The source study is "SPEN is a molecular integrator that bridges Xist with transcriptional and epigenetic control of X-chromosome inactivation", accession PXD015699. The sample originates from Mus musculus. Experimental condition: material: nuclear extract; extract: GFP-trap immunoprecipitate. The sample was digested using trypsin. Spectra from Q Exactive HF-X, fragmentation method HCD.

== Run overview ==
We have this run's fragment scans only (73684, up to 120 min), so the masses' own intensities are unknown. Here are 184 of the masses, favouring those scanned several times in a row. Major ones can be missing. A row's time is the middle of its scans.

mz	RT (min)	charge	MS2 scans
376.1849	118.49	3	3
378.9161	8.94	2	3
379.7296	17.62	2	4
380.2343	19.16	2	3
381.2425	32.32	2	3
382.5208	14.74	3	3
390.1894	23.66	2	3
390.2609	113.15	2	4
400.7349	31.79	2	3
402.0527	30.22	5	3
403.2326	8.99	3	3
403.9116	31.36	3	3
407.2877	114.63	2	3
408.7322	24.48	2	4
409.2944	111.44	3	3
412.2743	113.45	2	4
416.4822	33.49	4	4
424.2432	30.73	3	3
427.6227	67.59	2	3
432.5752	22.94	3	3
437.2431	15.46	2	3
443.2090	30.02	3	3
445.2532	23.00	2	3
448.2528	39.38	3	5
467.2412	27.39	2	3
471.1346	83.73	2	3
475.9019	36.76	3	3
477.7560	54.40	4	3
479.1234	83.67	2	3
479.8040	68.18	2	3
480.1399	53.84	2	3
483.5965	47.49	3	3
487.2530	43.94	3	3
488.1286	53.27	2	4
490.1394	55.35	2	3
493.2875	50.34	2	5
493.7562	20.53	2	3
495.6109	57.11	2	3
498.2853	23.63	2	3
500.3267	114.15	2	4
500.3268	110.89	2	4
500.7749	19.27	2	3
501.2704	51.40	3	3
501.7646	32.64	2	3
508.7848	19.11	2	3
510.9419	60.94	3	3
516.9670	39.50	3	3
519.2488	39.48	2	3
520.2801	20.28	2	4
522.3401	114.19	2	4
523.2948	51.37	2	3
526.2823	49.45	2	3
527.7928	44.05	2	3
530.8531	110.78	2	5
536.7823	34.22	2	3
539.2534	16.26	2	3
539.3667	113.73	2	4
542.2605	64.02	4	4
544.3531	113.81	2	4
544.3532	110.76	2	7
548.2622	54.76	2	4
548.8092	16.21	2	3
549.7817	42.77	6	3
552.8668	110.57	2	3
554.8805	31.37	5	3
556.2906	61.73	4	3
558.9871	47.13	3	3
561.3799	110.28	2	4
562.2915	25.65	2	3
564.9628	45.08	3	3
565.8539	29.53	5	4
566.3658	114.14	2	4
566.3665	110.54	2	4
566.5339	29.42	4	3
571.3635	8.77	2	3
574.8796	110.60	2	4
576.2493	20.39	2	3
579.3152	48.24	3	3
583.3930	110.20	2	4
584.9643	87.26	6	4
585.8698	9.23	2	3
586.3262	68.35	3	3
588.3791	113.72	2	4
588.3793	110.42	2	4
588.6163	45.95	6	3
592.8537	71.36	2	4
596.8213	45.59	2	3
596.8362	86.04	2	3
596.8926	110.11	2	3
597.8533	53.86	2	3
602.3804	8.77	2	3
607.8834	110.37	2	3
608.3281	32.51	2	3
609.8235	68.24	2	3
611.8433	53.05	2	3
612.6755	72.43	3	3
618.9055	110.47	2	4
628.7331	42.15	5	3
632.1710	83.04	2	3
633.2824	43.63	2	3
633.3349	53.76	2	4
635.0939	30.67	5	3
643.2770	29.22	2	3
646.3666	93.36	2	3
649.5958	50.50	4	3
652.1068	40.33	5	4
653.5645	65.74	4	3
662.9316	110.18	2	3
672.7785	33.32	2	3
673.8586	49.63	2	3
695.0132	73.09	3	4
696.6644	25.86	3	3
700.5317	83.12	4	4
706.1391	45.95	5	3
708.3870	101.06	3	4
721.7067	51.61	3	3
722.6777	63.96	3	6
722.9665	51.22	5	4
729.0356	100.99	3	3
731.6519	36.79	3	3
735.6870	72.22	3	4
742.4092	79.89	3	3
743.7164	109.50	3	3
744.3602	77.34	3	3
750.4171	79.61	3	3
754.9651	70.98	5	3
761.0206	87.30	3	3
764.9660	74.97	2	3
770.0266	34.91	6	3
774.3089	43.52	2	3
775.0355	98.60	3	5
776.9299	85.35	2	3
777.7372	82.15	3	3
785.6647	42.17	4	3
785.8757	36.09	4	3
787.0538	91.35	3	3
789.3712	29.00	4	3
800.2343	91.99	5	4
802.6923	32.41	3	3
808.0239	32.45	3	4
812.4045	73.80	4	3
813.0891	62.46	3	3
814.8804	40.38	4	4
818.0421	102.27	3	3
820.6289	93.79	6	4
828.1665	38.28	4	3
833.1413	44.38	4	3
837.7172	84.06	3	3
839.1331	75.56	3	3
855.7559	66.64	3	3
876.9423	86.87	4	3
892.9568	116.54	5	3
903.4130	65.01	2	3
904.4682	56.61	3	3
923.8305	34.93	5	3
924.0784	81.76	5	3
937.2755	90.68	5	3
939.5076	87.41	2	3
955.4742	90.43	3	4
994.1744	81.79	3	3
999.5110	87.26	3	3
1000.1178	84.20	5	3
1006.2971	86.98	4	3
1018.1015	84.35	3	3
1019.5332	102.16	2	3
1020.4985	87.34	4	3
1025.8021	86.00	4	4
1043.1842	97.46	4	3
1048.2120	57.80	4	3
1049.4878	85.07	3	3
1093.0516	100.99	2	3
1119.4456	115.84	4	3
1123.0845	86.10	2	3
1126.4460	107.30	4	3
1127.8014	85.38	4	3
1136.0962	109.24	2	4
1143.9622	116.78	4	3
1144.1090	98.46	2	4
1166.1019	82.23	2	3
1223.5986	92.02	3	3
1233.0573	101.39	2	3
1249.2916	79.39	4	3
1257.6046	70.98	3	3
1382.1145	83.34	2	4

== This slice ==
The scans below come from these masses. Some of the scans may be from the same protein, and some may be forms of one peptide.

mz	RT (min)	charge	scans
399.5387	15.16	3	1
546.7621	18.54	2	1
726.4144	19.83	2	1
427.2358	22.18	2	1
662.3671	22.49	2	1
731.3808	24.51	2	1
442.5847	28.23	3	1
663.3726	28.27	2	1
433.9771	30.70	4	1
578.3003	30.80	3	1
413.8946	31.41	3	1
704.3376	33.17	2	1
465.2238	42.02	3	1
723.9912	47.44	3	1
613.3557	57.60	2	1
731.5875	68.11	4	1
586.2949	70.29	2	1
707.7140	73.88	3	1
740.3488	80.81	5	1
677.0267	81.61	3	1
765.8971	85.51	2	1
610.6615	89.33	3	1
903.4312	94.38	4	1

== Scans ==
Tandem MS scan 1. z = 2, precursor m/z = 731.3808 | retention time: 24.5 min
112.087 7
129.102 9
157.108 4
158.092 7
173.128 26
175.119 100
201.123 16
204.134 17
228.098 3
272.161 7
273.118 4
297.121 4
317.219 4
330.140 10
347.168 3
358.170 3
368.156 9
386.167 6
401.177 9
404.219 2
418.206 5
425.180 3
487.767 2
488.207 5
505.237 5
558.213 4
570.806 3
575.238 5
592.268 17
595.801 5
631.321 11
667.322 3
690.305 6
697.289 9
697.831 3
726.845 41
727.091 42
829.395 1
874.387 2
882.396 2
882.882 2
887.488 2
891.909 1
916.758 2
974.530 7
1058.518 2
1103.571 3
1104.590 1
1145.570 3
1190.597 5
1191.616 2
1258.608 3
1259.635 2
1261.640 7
Ions assigned:
- y2+, 204.134
- y3+, 317.219
- y8+, 887.488
- y9+, 974.530
- y9++, 487.767
- y10+, 1103.571
- y11+, 1190.597
- y11++, 595.801
- y12+, 1261.640
- y12++, 631.321
- b2+, 201.123
- b3+, 272.161
- y1-H2O+, 129.102
- a2+, 173.128
Top candidate: SIASESQENKAIGK, very high, 99%
Source protein: Chromosome-associated kinesin KIF4 (Kif4, P33174)

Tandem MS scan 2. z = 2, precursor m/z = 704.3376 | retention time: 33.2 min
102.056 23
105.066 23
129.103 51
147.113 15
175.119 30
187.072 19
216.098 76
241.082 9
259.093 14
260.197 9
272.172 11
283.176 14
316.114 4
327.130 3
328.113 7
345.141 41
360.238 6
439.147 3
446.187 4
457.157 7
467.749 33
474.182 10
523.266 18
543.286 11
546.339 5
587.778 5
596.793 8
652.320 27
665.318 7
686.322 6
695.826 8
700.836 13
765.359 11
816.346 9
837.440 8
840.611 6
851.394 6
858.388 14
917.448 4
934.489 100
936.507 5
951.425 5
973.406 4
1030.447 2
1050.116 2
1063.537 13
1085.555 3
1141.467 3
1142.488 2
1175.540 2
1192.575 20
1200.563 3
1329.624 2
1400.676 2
Ions assigned:
- y1+, 175.119
- y5+, 652.320
- y7+, 837.440
- y8+, 934.489
- y8++, 467.749
- y9+, 1063.537
- y10+, 1192.575
- y10++, 596.793
- b2+, 216.098
- b3+, 345.141
- b4+, 474.182
- y9-H2O++, 523.266
- y10-NH3+, 1175.540
- b3-H2O+, 327.130
- b3-NH3+, 328.113
- b4-NH3+, 457.157
- b10-NH3+, 1030.447
- a4+, 446.187
- p-NH3++, 695.826
- int(EE-H2O), 241.082
- int(EE), 259.093
- int(PGK), 283.176
- imm. E, 102.056
Top candidate: SQEEPGKGSFWR, very high, 99%
Source protein: Forkhead box protein K1 (Foxk1, P42128) (or a close relative)

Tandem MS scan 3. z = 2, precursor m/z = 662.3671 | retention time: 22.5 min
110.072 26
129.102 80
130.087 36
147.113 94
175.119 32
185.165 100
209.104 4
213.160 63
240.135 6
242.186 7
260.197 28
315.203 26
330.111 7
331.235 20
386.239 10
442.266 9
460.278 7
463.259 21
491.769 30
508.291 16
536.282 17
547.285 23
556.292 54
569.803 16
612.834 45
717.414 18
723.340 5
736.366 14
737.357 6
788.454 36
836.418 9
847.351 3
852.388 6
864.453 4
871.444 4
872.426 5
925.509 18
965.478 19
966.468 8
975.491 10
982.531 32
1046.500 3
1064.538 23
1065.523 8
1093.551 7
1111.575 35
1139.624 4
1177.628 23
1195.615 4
Ions assigned:
- y1+, 147.113
- y2+, 260.197
- y3+, 331.235
- y4+, 460.278
- y6+, 717.414
- y7+, 788.454
- y8+, 925.509
- y8++, 463.259
- y9+, 982.531
- y9++, 491.769
- y10+, 1111.575
- y10++, 556.292
- y11++, 612.834
- b2+, 213.160
- b5+, 536.282
- b7+, 736.366
- b8+, 864.453
- b10+, 1064.538
- b11+, 1177.628
- y1-H2O+, 129.102
- y1-NH3+, 130.087
- y2-H2O+, 242.186
- y4-H2O+, 442.266
- y10-H2O++, 547.285
- b9-H2O+, 975.491
- a2+, 185.165
- a5+, 508.291
- int(HA), 209.104
- imm. H, 110.072
Top candidate: VLEGHAEKEALK, very high, 99%
Source protein: Lupus La protein homolog (Ssb, P32067)

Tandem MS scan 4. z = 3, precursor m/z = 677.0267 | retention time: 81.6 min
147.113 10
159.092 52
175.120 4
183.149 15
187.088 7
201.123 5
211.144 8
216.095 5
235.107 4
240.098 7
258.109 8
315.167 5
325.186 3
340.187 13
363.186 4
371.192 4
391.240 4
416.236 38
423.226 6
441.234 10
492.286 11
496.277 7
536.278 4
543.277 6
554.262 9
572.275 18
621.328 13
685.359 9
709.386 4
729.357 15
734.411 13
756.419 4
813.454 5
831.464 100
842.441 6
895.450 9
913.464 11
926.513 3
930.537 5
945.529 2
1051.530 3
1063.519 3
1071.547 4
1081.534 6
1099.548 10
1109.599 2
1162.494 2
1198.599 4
Ions assigned:
- y1+, 147.113
- y3+, 391.240
- y4+, 492.286
- y5+, 621.328
- y6+, 734.411
- y7+, 831.464
- y7++, 416.236
- y8+, 930.537
- b2+, 258.109
- b3+, 371.192
- b8+, 913.464
- b9+, 1099.548
- y7-H2O+, 813.454
- b2-H2O+, 240.098
- b6-H2O+, 709.386
- b8-H2O+, 895.450
- b9-H2O+, 1081.534
- a9+, 1071.547
- int(PL-CO), 183.149
- int(PL), 211.144
- int(PLE), 340.187
- int(PLET), 441.234
- int(PLETM), 572.275
- int(PLETMI), 685.359
- imm. W, 159.092
Top candidate: EQIKLDEGWVPLETMIK, very high, 99%
Source protein: Lupus La protein homolog (Ssb, P32067)

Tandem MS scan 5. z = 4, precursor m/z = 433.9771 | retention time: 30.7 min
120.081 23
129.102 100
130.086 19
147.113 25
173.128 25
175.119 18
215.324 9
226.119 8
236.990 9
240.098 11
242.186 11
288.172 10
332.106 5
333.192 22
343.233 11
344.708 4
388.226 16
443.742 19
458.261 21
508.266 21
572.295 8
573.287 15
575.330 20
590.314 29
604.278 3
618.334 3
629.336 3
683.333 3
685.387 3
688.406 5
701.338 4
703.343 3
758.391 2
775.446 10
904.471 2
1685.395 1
Ions assigned:
- y1+, 147.113
- y2+, 333.192
- y4+, 575.330
- y4++, 288.172
- y5+, 688.406
- y5++, 344.708
- y6+, 775.446
- y6++, 388.226
- b2+, 242.186
- b3+, 343.233
- b4+, 458.261
- b5+, 573.287
- b6+, 701.338
- y1-H2O+, 129.102
- y1-NH3+, 130.086
- y7-H2O++, 443.742
- y8-NH3++, 508.266
- y9-NH3++, 572.295
- b6-H2O+, 683.333
- int(TDD), 332.106
Top candidate: KITDDQQESLNKWK, very high, 99%
Source protein: Lupus La protein homolog (Ssb, P32067)

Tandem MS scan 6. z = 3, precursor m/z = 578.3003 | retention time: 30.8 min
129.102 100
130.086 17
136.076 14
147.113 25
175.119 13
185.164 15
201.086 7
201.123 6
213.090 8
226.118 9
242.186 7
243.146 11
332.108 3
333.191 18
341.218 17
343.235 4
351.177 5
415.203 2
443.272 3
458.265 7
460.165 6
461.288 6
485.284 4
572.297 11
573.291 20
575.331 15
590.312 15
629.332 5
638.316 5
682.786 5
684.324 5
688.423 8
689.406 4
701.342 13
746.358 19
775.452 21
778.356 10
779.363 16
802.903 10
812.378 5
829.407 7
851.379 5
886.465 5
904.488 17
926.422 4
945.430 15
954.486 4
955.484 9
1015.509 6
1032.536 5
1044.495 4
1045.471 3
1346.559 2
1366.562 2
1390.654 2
Same neutral mass as scan 5, in a different charge state and at about the same time. Recurring here: that scan's b3+, b4+, b5+, b6+, y1+, y2+, y4+ and y6+.
Ions assigned:
- y1+, 147.113
- y2+, 333.191
- y3+, 461.288
- y4+, 575.331
- y5+, 688.423
- y6+, 775.452
- y7+, 904.488
- y8+, 1032.536
- y10++, 638.316
- y11+, 1390.654
- y12++, 746.358
- y13++, 802.903
- b2+, 242.186
- b3+, 343.235
- b4+, 458.265
- b5+, 573.291
- b6+, 701.342
- b6++, 351.177
- b7+, 829.407
- b7++, 415.203
- b9+, 1045.471
- y1-H2O+, 129.102
- y1-NH3+, 130.086
- y7-H2O+, 886.465
- y8-NH3+, 1015.509
- b6-NH3+, 684.324
- b7-NH3+, 812.378
- p-H2O+++, 572.297
- int(SL), 201.123
- int(NK), 243.146
- int(TDD), 332.108
- int(TDDQ), 460.165
Top candidate: KITDDQQESLNKWK, very high, 99%
Source protein: Lupus La protein homolog (Ssb, P32067)

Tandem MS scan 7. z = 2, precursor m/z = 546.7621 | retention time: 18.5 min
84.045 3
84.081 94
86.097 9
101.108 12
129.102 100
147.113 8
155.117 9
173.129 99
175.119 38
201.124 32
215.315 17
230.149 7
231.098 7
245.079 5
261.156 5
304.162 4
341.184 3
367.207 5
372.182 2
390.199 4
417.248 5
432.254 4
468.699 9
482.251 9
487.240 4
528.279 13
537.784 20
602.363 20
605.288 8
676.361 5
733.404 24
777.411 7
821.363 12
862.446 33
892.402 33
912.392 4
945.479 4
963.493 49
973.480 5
Relative to scan 1, this peptide measures about 369.24 Da lighter. The peaks in common include scan 1's b2+. Moved by the same mass: that scan's y9+ to 605.288 (y5+ here), y11+ to 821.363 (y7+ here), y12+ to 892.402 (y8+ here).
Ions assigned:
- y1+, 147.113
- y2+, 261.156
- y3+, 390.199
- y5+, 605.288
- y7+, 821.363
- y8+, 892.402
- b2+, 201.124
- y1-H2O+, 129.102
- b4-H2O+, 341.184
- a2+, 173.129
- imm. E-H2O, 84.045
- imm. K-NH3, 84.081
- imm. L/I, 86.097
- imm. K, 101.108
Top candidate: SIASESQENK, very high, 99%
Source protein: Chromosome-associated kinesin KIF4 (Kif4, P33174)

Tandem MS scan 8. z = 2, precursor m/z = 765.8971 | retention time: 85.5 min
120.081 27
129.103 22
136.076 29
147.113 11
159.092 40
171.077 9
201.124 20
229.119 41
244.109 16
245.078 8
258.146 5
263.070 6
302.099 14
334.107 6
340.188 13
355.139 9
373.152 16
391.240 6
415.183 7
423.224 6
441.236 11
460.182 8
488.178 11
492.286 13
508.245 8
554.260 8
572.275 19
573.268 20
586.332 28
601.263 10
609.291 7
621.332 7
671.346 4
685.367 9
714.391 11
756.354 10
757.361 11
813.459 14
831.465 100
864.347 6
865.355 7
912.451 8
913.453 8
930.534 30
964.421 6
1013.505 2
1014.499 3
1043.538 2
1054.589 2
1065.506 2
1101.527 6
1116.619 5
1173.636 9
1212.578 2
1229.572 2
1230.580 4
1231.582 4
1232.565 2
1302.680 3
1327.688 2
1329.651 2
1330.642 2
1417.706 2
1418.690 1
Against scan 4, this peptide measures about 498.28 Da lighter. Shared peaks include that scan's y1+, y3+, y4+, y5+, y7+ and y8+. Shifted by that mass: scan 4's b8+ to 415.183 (b4+ here), b9+ to 601.263 (b5+ here).
Ions assigned:
- y1+, 147.113
- y3+, 391.240
- y4+, 492.286
- y5+, 621.332
- y7+, 831.465
- y8+, 930.534
- y9+, 1116.619
- y10+, 1173.636
- y11+, 1302.680
- y12+, 1417.706
- b2+, 229.119
- b4+, 415.183
- b5+, 601.263
- y1-H2O+, 129.103
- y7-H2O+, 813.459
- a2+, 201.124
- a5+, 573.268
- int(DE), 245.078
- int(DEG), 302.099
- int(PLE), 340.188
- int(PLET), 441.236
- int(DEGW), 488.178
- int(PLETM), 572.275
- imm. W, 159.092
Top candidate: LDEGWVPLETMIK, very high, 99%
Source protein: Lupus La protein homolog (Ssb, P32067)
Further peaks fit a co-eluting peptide: WGEAGAEYVVESTGVFTTMEK (3+), giving b2+ 244.109, b3+ 373.152, y4+ 508.245, y5+ 609.291, y8+ 912.451, y9+ 1013.505, y11+ 1229.572

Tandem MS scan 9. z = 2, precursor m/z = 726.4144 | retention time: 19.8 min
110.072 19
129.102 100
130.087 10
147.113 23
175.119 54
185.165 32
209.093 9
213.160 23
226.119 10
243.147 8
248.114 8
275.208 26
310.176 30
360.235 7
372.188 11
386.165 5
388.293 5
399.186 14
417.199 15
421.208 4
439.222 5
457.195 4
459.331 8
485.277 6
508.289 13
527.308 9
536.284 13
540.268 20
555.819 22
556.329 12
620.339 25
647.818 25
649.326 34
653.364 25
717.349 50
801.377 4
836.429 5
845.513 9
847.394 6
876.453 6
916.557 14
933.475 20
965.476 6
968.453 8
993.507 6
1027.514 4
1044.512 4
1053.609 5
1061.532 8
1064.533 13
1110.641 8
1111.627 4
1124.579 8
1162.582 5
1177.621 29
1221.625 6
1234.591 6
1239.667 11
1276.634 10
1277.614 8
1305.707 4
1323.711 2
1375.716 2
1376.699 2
Relative to scan 3, this peptide measures about 128.09 Da heavier. The peaks in common include that scan's b2+, b5+, b10+, b11+ and y1+. Shifted by that mass: scan 3's y2+ to 388.293 (y3+ here), y3+ to 459.331 (y4+ here), y6+ to 845.513 (y7+ here), y7+ to 916.557 (y8+ here), y8+ to 1053.609 (y9+ here).
Ions assigned:
- y1+, 147.113
- y2+, 275.208
- y3+, 388.293
- y4+, 459.331
- y7+, 845.513
- y8+, 916.557
- y9+, 1053.609
- y9++, 527.308
- y10+, 1110.641
- y10++, 555.819
- y11+, 1239.667
- y11++, 620.339
- b2+, 213.160
- b5+, 536.284
- b9+, 993.507
- b10+, 1064.533
- b11+, 1177.621
- b12+, 1305.707
- b12++, 653.364
- y1-H2O+, 129.102
- y1-NH3+, 130.087
- a2+, 185.165
- a5+, 508.289
- imm. H, 110.072
Top candidate: VLEGHAEKEALKK, very high, 99%
Source protein: Lupus La protein homolog (Ssb, P32067)
Further peaks fit a co-eluting peptide: NKEINSDQSTQGNISSDRGK (3+), giving b2+ 243.147, y3+ 360.235, b3+ 372.188, b4+ 485.277, y6+ 649.326, b7+ 801.377, y8+ 876.453, y9+ 933.475, y10+ 1061.532, y11+ 1162.582

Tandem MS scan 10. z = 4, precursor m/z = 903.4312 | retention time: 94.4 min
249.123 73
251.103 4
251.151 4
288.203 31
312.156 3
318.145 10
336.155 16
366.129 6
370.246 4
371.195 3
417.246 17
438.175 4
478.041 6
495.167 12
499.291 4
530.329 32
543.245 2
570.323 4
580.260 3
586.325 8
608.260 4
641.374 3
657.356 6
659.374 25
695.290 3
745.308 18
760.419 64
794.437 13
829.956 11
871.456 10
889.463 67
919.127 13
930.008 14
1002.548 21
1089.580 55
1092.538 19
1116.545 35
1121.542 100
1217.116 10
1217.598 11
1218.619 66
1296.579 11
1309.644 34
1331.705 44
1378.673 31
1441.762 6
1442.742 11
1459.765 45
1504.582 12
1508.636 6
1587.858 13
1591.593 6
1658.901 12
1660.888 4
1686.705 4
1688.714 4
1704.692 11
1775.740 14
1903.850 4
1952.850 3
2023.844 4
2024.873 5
Ions assigned:
- y2+, 288.203
- y3+, 417.246
- y4+, 530.329
- y5+, 659.374
- y6+, 760.419
- y7+, 889.463
- y8+, 1002.548
- y9+, 1089.580
- y10+, 1218.619
- y11+, 1331.705
- y12+, 1459.765
- y13+, 1587.858
- y13++, 794.437
- y14+, 1658.901
- y14++, 829.956
- y16++, 930.008
- y22++, 1217.116
- y24++, 1309.644
- y25+++, 919.127
- y30+++, 1121.542
- b2+, 249.123
- b3+, 336.155
- b14+, 1508.636
- b19+, 2023.844
- y7-H2O+, 871.456
- y11-H2O++, 657.356
- y12-H2O+, 1441.762
- y12-NH3+, 1442.742
- b3-H2O+, 318.145
- b24-NH3++, 1296.579
- int(SY), 251.103
- int(IH), 251.151
- int(SYD), 366.129
- int(KQI), 370.246
- int(QIE), 371.195
- int(HGQD), 438.175
- int(KQIE), 499.291
Top candidate: TFSYDEIHGQDSGAEDSIAKQIESLETELELR, very high, 99%
Source protein: Chromosome-associated kinesin KIF4 (Kif4, P33174)

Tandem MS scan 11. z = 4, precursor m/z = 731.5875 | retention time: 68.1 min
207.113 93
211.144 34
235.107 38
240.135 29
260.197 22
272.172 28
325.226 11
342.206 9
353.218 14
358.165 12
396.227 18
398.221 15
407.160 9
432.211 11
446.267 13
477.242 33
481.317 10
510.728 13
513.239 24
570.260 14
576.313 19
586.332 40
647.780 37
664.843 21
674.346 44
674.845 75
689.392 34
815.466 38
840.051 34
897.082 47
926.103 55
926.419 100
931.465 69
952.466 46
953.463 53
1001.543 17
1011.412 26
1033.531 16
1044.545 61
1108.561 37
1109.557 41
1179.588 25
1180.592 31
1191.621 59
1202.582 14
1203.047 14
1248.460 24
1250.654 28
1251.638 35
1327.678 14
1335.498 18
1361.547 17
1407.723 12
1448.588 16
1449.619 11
Ions assigned:
- y2+, 260.197
- y4+, 446.267
- y8+, 931.465
- y9+, 1044.545
- y10+, 1191.621
- y11++, 664.843
- y23+++, 897.082
- y24+++, 926.103
- b2+, 235.107
- b4+, 407.160
- b24+++, 926.419
- a2+, 207.113
- int(EDL), 358.165
- int(LHF), 398.221
Top candidate: FSGDLDDQTCREDLHFLFSNHGEIK, high, 90%
Source protein: Lupus La protein homolog (Ssb, P32067)

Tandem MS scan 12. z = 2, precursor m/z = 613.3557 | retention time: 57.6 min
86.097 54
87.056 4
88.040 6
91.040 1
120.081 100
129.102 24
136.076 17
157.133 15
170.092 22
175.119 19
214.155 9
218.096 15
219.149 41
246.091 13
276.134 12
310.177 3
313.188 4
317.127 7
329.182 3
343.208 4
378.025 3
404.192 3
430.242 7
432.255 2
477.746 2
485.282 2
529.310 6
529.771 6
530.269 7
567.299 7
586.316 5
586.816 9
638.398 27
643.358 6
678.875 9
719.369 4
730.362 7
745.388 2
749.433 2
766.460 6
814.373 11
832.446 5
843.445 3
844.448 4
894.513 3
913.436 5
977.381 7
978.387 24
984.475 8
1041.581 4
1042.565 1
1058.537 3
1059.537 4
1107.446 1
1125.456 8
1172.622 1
Ions assigned:
- y1+, 175.119
- y6+, 638.398
- y7+, 766.460
- y8+, 894.513
- y9+, 1041.581
- y7-NH3+, 749.433
- a2+, 157.133
- int(FQQ), 404.192
- imm. L/I, 86.097
- imm. F, 120.081
Top candidate: AIFQQPPLGVR, moderate, 65%
Source protein: ATP-dependent RNA helicase DHX30 (Dhx30, Q99PU8), if the peptide is right
Further peaks fit a co-eluting peptide: QLAVYEEFAR (2+), giving b3+ 313.188, y6+ 814.373, y7+ 913.436, y8+ 984.475

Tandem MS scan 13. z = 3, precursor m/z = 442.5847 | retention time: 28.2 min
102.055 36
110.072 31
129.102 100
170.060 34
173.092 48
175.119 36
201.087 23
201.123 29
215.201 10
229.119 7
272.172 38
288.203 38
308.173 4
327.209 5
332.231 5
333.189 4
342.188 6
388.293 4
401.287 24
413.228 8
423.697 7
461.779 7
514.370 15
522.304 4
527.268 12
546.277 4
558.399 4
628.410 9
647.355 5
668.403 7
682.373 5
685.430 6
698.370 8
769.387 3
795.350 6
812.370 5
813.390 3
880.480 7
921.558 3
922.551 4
Ions assigned:
- y1+, 175.119
- y2+, 288.203
- y3+, 401.287
- y4+, 514.370
- y5+, 628.410
- y6+, 685.430
- b3+, 342.188
- b4+, 413.228
- b5+, 527.268
- b8+, 812.370
- y6-NH3+, 668.403
- b8-NH3+, 795.350
Top candidate: ARNANNGNLLLR, very high, 99%
Source protein: Lupus La protein homolog (Ssb, P32067)

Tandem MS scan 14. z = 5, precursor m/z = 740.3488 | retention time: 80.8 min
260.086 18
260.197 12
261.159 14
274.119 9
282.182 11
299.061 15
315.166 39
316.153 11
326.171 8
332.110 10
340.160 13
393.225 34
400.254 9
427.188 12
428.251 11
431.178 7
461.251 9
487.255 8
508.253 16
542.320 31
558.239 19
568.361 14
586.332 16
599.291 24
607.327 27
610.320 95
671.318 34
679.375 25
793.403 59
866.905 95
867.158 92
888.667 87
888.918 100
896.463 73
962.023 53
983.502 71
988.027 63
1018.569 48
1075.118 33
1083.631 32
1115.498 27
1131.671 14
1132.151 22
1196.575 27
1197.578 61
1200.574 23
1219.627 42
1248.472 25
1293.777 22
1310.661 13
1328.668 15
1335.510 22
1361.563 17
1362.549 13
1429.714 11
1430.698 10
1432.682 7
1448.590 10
Ions assigned:
- y3+, 393.225
- y4+, 508.253
- y5+, 607.327
- y6+, 793.403
- y7++, 461.251
- y16++, 983.502
- b3-H2O+, 274.119
Top candidate: FSGDLDDQTCREDLHFLFSNHGEIKWVDFAR, low, 60%
Source protein: Lupus La protein homolog (Ssb, P32067), if the peptide is right
Further peaks fit a co-eluting peptide: AFPGGQSMILDSEVLLIDNNTGKPLPFGTLGVHKK (5+), giving y5+ 568.361, y10+ 1083.631, y12+ 1293.777, b14+ 1432.682

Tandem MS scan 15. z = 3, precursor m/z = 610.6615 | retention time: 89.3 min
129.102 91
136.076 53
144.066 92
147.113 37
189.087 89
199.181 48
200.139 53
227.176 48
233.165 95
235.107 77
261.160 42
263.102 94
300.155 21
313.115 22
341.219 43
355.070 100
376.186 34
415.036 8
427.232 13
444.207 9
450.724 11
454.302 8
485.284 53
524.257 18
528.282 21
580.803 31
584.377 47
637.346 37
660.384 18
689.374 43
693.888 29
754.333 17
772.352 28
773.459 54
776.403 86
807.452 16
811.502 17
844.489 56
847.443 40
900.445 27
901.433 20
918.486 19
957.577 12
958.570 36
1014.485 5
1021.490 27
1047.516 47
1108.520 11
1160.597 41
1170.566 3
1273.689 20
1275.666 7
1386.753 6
Ions assigned:
- y1+, 147.113
- y4+, 528.282
- y6+, 772.352
- y7+, 900.445
- y7++, 450.724
- y8+, 1047.516
- y8++, 524.257
- y9+, 1160.597
- y9++, 580.803
- y10+, 1273.689
- y10++, 637.346
- y11++, 693.888
- y13++, 807.452
- b4+, 444.207
- y1-H2O+, 129.102
- y2-H2O+, 200.139
- y6-H2O+, 754.333
- b3-H2O+, 313.115
- a2+, 189.087
- int(NLL), 341.219
- int(NLLI), 454.302
- imm. Y, 136.076
Top candidate: DTNLLILFKEDYFAK, very high, 99%
Source protein: Lupus La protein homolog (Ssb, P32067)

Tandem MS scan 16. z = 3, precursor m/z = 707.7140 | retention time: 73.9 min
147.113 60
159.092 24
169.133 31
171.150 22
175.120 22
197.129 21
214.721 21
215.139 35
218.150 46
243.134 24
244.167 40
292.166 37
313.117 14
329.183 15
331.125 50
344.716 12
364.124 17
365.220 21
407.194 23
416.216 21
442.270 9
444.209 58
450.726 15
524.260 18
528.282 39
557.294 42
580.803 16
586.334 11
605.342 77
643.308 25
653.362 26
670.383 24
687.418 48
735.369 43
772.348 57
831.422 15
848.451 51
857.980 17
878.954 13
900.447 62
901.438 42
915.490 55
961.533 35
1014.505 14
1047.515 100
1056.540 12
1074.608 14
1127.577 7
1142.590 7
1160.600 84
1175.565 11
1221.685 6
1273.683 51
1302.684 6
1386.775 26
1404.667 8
Relative to scan 15, the neutral mass is about 291.16 Da heavier. The peaks in common include that scan's y6+, y7+, y7++, y8+, y8++, y9+, y9++ and y10+. Moved by the same mass: scan 15's b4+ to 735.369 (b6+ here).
Ions assigned:
- y1+, 147.113
- y2+, 218.150
- y3+, 365.220
- y4+, 528.282
- y5+, 643.308
- y6+, 772.348
- y7+, 900.447
- y7++, 450.726
- y8+, 1047.515
- y8++, 524.260
- y9+, 1160.600
- y9++, 580.803
- y10+, 1273.683
- y11+, 1386.775
- y14++, 857.980
- y15++, 915.490
- y16+++, 653.362
- b2+, 292.166
- b3+, 407.194
- b6+, 735.369
- b7+, 848.451
- b8+, 961.533
- b9+, 1074.608
- b10+, 1221.685
- b14++, 878.954
- y9-H2O+, 1142.590
- b7-NH3+, 831.422
- b7-NH3++, 416.216
- int(DTN-H2O), 313.117
- int(TNL), 329.183
- int(DTN), 331.125
- int(TNLL), 442.270
- int(DTNL), 444.209
Top candidate: YKDTNLLILFKEDYFAK, very high, 99%
Source protein: Lupus La protein homolog (Ssb, P32067)

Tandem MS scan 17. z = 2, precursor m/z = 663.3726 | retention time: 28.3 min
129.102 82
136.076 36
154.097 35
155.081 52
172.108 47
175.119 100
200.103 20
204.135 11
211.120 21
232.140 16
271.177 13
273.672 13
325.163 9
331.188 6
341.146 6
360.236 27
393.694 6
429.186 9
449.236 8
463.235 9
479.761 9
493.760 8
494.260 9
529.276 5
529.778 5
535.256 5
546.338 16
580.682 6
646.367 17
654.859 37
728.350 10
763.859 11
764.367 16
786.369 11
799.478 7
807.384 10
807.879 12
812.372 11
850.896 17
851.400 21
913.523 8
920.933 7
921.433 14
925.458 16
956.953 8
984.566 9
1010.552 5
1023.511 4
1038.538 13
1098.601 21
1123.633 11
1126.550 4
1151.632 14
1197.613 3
Ions assigned:
- y1+, 175.119
- y7+, 799.478
- y8+, 913.523
- y9+, 984.566
- y10+, 1098.601
- b8+, 812.372
- b9+, 925.458
- b9++, 463.235
- b10+, 1038.538
- b11+, 1151.632
- y2-NH3+, 271.177
- b2-NH3+, 211.120
- b3-NH3+, 325.163
- a10+, 1010.552
- a11+, 1123.633
- p-NH3++, 654.859
Top candidate: ARNANNGNLLLR, very high, 99%
Source protein: Lupus La protein homolog (Ssb, P32067)

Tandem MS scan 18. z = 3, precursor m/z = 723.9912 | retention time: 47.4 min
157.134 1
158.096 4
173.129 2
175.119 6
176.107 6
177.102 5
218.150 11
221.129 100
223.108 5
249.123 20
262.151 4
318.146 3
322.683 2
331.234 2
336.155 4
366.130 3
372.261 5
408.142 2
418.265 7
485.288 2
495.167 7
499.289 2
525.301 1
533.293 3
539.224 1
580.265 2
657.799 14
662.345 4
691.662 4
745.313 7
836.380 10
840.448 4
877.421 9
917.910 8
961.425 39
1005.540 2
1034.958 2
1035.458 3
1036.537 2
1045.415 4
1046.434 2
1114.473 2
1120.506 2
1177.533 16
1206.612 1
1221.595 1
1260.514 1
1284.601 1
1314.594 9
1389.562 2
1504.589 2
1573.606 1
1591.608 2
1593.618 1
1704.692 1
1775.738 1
Relative to scan 10, the neutral mass is about 1440.74 Da lighter. Shared peaks include that scan's b2+ and b3+. Shifted by that mass: that scan's y14+ to 218.150 (y2+ here).
Ions assigned:
- y2+, 218.150
- y3+, 331.234
- y4+, 418.265
- y5+, 533.293
- y9+, 877.421
- y11+, 1120.506
- y12+, 1177.533
- y13+, 1314.594
- y13++, 657.799
- y16++, 836.380
- y17++, 917.910
- y18++, 961.425
- y19++, 1034.958
- b2+, 249.123
- b3+, 336.155
- y12-H2O++, 580.265
- b3-H2O+, 318.146
- a2+, 221.129
- int(SYD), 366.130
- int(YDE), 408.142
- y19++ 13C, 1035.458
Top candidate: TFSYDEIHGQDSGAEDSIAK, very high, 99%
Source protein: Chromosome-associated kinesin KIF4 (Kif4, P33174)

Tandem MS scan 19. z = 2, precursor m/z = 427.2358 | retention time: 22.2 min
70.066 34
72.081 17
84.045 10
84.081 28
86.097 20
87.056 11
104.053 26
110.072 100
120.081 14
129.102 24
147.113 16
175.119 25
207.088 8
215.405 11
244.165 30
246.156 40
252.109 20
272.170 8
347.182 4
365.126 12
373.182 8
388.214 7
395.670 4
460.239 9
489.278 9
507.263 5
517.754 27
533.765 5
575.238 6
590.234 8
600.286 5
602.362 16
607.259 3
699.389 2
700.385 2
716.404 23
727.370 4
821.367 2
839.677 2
Ions assigned:
- y1+, 175.119
- y4+, 489.278
- y5+, 602.362
- y6+, 716.404
- b2+, 252.109
- b3-H2O+, 347.182
- imm. L/I, 86.097
- imm. N, 87.056
- imm. H, 110.072
Top candidate: HNLSLNR, high, 95%
Source protein: Forkhead box protein K1 (Foxk1, P42128) (or a close relative)

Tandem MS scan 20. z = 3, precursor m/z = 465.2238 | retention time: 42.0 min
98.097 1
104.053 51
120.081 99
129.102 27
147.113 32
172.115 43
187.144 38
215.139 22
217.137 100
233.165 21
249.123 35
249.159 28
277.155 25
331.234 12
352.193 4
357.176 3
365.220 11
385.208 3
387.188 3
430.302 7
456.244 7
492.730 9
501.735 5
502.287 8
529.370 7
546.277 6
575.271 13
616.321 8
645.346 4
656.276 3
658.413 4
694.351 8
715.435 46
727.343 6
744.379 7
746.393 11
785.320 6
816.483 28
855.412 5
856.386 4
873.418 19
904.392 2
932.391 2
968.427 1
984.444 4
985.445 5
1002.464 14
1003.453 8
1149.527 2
Ions assigned:
- y1+, 147.113
- y3+, 365.220
- y5+, 616.321
- y6+, 744.379
- y7+, 873.418
- y8+, 1002.464
- y8++, 501.735
- y9+, 1149.527
- y9++, 575.271
- y1-H2O+, 129.102
- y7-H2O+, 855.412
- y7-NH3+, 856.386
- y8-H2O+, 984.444
- y8-NH3+, 985.445
- y8-H2O++, 492.730
- a2+, 217.137
- imm. M, 104.053
- imm. F, 120.081
Top candidate: MLFEEQNHFAK, very high, 99%
Source protein: Chromosome-associated kinesin KIF4 (Kif4, P33174)
Further peaks fit a co-eluting peptide: LTGEVVALK (2+), giving b2+ 215.139, y3+ 331.234, y4+ 430.302, y5+ 529.370, y6+ 658.413, y7+ 715.435, y8+ 816.483

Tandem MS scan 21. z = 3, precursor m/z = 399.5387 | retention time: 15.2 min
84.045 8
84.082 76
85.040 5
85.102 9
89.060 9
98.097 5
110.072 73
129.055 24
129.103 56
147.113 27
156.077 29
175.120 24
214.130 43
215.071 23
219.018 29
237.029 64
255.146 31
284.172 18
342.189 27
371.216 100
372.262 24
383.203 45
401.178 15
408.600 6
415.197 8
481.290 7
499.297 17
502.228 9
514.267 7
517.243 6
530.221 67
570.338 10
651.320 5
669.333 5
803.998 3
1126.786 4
Ions assigned:
- y1+, 147.113
- y2+, 284.172
- y4+, 499.297
- y5+, 570.338
- b3+, 401.178
- b4+, 530.221
- y1-H2O+, 129.103
- y4-H2O+, 481.290
- b9-NH3++, 517.243
- a4+, 502.228
- int(REE), 415.197
- imm. E-H2O, 84.045
- imm. K-NH3, 84.082
- imm. H, 110.072
Top candidate: DREEPASKHK, very high, 99%
Source protein: Lupus La protein homolog (Ssb, P32067)

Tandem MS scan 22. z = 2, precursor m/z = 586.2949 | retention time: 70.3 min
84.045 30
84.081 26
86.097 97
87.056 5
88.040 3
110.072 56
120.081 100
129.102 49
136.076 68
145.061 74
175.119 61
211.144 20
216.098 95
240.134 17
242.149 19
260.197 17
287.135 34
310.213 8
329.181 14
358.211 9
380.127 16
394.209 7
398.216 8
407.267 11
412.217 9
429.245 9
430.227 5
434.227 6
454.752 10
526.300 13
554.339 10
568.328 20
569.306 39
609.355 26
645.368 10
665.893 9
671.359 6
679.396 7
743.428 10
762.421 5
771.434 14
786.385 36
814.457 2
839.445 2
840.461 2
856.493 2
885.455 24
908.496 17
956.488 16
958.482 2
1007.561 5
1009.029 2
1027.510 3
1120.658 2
Ions assigned:
- y2+, 260.197
- y3+, 407.267
- y4+, 554.339
- y6+, 786.385
- y7+, 885.455
- y8+, 956.488
- b2+, 145.061
- b3+, 216.098
- b4+, 287.135
- y1-H2O+, 129.102
- y7-H2O++, 434.227
- int(AAV), 242.149
- int(CEF), 380.127
- imm. E-H2O, 84.045
- imm. K-NH3, 84.081
- imm. L/I, 86.097
- imm. F, 120.081
Top candidate: SGAAVCEFFLK, very high, 99%
Source protein: Cleavage and polyadenylation specificity factor subunit 4 (Cpsf4, Q8BQZ5)

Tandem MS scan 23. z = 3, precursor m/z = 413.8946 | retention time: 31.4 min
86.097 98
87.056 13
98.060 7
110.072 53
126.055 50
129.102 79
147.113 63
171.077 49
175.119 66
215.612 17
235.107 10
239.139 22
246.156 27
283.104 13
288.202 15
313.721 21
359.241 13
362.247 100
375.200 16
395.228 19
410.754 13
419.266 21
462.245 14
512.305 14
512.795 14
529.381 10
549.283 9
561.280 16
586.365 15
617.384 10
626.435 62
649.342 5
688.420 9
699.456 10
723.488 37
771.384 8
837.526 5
Ions assigned:
- y1+, 175.119
- y2+, 288.202
- y4+, 529.381
- y5+, 626.435
- y5++, 313.721
- y6+, 723.488
- y6++, 362.247
- y7+, 837.526
- y7++, 419.266
- y9++, 512.305
- y7-NH3++, 410.754
- imm. L/I, 86.097
- imm. N, 87.056
Top candidate: ESGENPPLKLR, very high, 99%
Source protein: Chromosome-associated kinesin KIF4 (Kif4, P33174)

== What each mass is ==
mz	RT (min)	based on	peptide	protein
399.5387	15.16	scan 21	DREEPASKHK	Ssb
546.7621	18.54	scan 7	SIASESQENK	Kif4
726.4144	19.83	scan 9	VLEGHAEKEALKK	Ssb
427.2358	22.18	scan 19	HNLSLNR	Foxk1 (or a close relative)
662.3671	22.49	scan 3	VLEGHAEKEALK	Ssb
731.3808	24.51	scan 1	SIASESQENKAIGK	Kif4
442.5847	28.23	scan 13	ARNANNGNLLLR	Ssb
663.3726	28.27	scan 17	ARNANNGNLLLR	Ssb
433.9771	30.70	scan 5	KITDDQQESLNKWK	Ssb
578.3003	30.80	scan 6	KITDDQQESLNKWK	Ssb
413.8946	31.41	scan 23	ESGENPPLKLR	Kif4
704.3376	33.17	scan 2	SQEEPGKGSFWR	Foxk1 (or a close relative)
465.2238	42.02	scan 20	MLFEEQNHFAK	Kif4
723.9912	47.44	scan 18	TFSYDEIHGQDSGAEDSIAK	Kif4
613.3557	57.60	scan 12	AIFQQPPLGVR (uncertain)	Dhx30, if the peptide is right
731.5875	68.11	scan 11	FSGDLDDQTCREDLHFLFSNHGEIK	Ssb
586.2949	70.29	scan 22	SGAAVCEFFLK	Cpsf4
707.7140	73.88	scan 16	YKDTNLLILFKEDYFAK	Ssb
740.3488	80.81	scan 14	FSGDLDDQTCREDLHFLFSNHGEIKWVDFAR (uncertain)	Ssb, if the peptide is right
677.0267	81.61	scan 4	EQIKLDEGWVPLETMIK	Ssb
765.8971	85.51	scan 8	LDEGWVPLETMIK	Ssb
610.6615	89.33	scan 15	DTNLLILFKEDYFAK	Ssb
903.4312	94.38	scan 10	TFSYDEIHGQDSGAEDSIAKQIESLETELELR	Kif4

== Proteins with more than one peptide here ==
- Scans 1, 7, 10, 18, 20 and 23: 6 peptides of Chromosome-associated kinesin KIF4 (Kif4, P33174). These scans cover residues 787-797, 800-831, 902-912 and 1194-1207 of its 1231 residues.
- Scans 2 and 19: 2 peptides of Forkhead box protein K1 (Foxk1, P42128). These scans cover residues 341-347 and 355-366 of its 719 residues. Each could also come from a close relative.
- Scans 3, 4, 5, 6, 8, 9, 11, 13, 15, 16, 17 and 21: 10 peptides of Lupus La protein homolog (Ssb, P32067). These scans cover residues 38-54, 175-191, 235-259, 285-296, 304-329 and 397-406 of its 415 residues. Scan 14 may belong here too.